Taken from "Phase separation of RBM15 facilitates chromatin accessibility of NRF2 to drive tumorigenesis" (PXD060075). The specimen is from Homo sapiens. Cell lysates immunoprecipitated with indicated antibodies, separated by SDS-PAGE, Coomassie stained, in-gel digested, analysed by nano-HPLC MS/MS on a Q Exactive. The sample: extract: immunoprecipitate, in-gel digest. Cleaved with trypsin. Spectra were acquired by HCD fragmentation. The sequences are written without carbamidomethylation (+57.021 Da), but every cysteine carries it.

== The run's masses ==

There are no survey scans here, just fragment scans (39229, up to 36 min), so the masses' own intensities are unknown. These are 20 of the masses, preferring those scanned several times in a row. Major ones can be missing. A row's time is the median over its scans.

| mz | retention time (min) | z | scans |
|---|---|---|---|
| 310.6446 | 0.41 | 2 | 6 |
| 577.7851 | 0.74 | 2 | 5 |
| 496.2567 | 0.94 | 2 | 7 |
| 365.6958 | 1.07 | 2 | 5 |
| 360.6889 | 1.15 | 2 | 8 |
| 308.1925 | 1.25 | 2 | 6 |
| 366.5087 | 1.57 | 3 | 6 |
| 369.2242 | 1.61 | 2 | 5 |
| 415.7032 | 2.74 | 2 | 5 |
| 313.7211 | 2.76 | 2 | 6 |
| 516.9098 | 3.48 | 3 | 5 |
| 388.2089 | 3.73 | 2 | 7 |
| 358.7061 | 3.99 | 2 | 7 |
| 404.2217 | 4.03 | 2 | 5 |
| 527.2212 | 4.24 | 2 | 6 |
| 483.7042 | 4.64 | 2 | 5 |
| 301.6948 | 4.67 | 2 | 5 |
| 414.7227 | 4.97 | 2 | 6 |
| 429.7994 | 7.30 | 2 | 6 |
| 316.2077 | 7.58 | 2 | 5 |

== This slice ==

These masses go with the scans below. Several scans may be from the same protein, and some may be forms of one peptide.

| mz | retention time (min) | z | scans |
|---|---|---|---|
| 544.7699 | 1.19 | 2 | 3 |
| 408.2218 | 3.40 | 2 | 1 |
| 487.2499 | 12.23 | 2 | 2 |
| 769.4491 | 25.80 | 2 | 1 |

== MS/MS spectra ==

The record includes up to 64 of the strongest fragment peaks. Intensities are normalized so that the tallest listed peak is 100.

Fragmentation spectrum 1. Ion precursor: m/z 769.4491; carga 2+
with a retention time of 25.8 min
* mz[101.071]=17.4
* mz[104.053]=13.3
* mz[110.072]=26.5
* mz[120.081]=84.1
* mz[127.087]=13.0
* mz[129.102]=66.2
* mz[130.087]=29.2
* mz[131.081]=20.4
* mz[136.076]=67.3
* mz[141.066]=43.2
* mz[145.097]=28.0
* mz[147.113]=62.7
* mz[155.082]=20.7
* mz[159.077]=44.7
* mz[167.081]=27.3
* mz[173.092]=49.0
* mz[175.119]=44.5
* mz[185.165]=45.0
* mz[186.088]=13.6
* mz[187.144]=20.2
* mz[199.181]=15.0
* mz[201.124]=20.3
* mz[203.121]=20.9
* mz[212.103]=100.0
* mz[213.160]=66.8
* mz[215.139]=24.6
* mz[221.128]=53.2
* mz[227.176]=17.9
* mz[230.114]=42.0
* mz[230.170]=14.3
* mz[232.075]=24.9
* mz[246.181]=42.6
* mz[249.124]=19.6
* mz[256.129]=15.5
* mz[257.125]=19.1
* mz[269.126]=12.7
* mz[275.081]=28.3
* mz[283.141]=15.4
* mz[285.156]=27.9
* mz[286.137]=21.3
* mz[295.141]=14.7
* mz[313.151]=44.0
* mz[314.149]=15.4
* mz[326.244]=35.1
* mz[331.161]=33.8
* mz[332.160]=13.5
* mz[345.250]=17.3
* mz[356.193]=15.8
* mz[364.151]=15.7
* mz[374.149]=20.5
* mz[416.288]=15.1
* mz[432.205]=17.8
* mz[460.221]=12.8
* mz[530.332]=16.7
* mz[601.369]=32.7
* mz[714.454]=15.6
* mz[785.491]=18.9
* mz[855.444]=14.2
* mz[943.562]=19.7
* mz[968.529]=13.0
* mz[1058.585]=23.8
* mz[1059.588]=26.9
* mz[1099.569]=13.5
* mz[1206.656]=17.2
Interpreted peaks:
* 101.071 = imm. Q
* 104.053 = imm. M
* 110.072 = imm. H
* 175.119 = y1
* 185.165 = a2
* 213.160 = b2
* 326.244 = b3
* 855.444 = y7
* 968.529 = y8
* 1099.569 = y9
Peptide: VIILMLTNQTVHR (fairly confident, 90%)
From: Nuclear pore complex protein Nup160 (NUP160, Q12769)
Probable co-eluting peptide: GTATFDGTAIANAVVK (2+, m/z 768.41): y1 147.113, b2 159.077, b3 230.114, y2 246.181, b4 331.161, y3 345.250, y4 416.288, y5 530.332, y6 601.369, y7 714.454, y8 785.491, y10 943.562, y11 1058.585

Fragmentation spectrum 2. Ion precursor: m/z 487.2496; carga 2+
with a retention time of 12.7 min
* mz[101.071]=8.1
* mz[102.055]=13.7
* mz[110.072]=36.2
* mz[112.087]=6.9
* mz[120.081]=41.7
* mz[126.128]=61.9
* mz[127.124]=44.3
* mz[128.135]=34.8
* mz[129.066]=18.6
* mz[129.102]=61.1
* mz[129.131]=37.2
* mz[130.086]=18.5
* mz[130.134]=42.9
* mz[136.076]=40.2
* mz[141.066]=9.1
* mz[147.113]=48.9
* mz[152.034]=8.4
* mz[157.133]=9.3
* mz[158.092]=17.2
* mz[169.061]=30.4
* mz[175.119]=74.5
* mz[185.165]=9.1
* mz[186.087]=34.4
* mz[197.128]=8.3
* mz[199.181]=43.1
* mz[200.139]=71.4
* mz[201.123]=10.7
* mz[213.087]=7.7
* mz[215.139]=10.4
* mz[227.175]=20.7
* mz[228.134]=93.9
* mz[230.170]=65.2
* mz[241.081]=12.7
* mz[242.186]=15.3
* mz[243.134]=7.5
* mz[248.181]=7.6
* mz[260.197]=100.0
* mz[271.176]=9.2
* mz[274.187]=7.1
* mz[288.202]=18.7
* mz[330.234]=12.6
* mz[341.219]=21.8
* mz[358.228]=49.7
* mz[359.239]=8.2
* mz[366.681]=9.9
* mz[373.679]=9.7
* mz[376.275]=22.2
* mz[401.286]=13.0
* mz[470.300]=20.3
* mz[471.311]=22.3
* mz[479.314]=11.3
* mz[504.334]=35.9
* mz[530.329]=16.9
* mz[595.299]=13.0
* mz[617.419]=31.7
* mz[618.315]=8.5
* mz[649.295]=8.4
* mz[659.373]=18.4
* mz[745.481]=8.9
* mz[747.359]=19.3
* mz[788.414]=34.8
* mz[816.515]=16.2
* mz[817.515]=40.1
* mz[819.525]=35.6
Interpreted peaks:
* 101.071 = imm. Q
* 102.055 = imm. E
* 112.087 = imm. R-NH3
* 158.092 = a2
* 169.061 = b2-NH3
* 175.119 = y1
* 186.087 = b2
* 271.176 = y2-NH3
* 288.202 = y2
* 401.286 = y3
* 530.329 = y4
* 659.373 = y5
* 788.414 = y6
Peptide: GQEEELLR (confident, 99%)
From: Transcription elongation factor A protein 3 (TCEA3, O75764)

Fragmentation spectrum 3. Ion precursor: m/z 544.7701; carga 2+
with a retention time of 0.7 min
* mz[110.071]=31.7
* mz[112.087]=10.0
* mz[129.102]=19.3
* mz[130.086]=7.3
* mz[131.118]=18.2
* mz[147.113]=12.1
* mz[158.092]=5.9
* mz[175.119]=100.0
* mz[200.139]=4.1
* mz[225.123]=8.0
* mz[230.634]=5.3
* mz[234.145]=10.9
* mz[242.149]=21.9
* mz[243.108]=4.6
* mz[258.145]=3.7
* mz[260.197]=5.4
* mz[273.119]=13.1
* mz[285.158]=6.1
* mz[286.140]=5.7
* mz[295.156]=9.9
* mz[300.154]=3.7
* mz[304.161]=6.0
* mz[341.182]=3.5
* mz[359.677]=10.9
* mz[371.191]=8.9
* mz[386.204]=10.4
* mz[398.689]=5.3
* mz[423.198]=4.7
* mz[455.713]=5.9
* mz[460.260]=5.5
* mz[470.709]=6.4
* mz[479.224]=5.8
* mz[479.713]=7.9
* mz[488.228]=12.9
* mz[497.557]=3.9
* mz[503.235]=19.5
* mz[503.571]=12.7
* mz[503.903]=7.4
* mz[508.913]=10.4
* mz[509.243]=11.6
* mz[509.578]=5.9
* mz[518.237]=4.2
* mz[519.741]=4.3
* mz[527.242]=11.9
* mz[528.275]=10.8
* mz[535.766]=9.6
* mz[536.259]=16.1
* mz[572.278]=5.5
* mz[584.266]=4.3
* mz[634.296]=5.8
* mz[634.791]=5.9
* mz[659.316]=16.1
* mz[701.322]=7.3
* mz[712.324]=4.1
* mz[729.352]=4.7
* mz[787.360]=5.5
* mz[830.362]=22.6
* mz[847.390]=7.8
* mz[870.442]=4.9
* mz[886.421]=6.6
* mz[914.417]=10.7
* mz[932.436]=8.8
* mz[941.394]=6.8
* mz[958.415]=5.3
Interpreted peaks: none
Peptide: not identified

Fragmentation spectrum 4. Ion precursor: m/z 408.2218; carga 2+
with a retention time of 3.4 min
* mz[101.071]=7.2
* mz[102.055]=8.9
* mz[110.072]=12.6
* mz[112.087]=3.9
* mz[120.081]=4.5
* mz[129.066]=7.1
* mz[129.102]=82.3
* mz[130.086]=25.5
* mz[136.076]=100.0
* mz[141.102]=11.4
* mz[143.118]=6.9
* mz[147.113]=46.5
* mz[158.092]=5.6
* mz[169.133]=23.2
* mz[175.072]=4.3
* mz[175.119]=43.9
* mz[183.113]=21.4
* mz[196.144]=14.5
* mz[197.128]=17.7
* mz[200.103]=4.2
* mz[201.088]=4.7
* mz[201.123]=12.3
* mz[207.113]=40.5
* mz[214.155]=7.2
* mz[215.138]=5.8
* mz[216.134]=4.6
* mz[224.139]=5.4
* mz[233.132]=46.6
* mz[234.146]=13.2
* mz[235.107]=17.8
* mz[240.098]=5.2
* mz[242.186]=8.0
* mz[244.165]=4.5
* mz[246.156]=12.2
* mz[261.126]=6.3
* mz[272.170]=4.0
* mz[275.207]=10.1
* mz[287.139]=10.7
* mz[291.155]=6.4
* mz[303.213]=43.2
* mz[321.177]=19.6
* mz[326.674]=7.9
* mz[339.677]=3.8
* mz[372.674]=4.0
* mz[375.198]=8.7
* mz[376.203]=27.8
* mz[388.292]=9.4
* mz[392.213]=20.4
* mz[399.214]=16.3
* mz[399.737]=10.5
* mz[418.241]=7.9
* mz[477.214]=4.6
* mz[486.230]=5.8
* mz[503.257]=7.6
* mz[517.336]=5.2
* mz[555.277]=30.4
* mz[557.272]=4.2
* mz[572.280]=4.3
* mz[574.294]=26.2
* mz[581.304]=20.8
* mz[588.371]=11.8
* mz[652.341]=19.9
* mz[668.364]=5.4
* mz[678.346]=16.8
Interpreted peaks:
* 101.071 = a1
* 102.055 = imm. E
* 112.087 = imm. R-NH3
* 158.092 = y1-NH3
* 175.119 = y1
* 214.155 = a2
* 224.139 = b2-H2O
* 246.156 = y2
* 375.198 = y3
* 399.214 = prec-H2O^2
* 486.230 = y4-NH3
* 503.257 = y4
* 557.272 = y5-NH3
* 574.294 = y5
Peptide: QLAQEAR (fairly confident, 90%)
From: Inositol 1,4,5-trisphosphate-gated calcium channel ITPR3 (ITPR3, Q14573) (or a close relative)
Probable co-eluting peptide: M[Oxidation]IYASSK (2+, m/z 408.20): y1 147.113, y2 234.146, b2 261.126, y3 321.177, y4 392.213, y5 555.277, y6 668.364

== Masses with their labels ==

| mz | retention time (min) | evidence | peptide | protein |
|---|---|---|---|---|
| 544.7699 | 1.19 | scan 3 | not assigned | - |
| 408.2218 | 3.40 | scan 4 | QLAQEAR | ITPR3 (or a close relative) |
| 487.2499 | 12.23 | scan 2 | GQEEELLR | TCEA3 |
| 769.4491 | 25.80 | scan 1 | VIILMLTNQTVHR | NUP160 |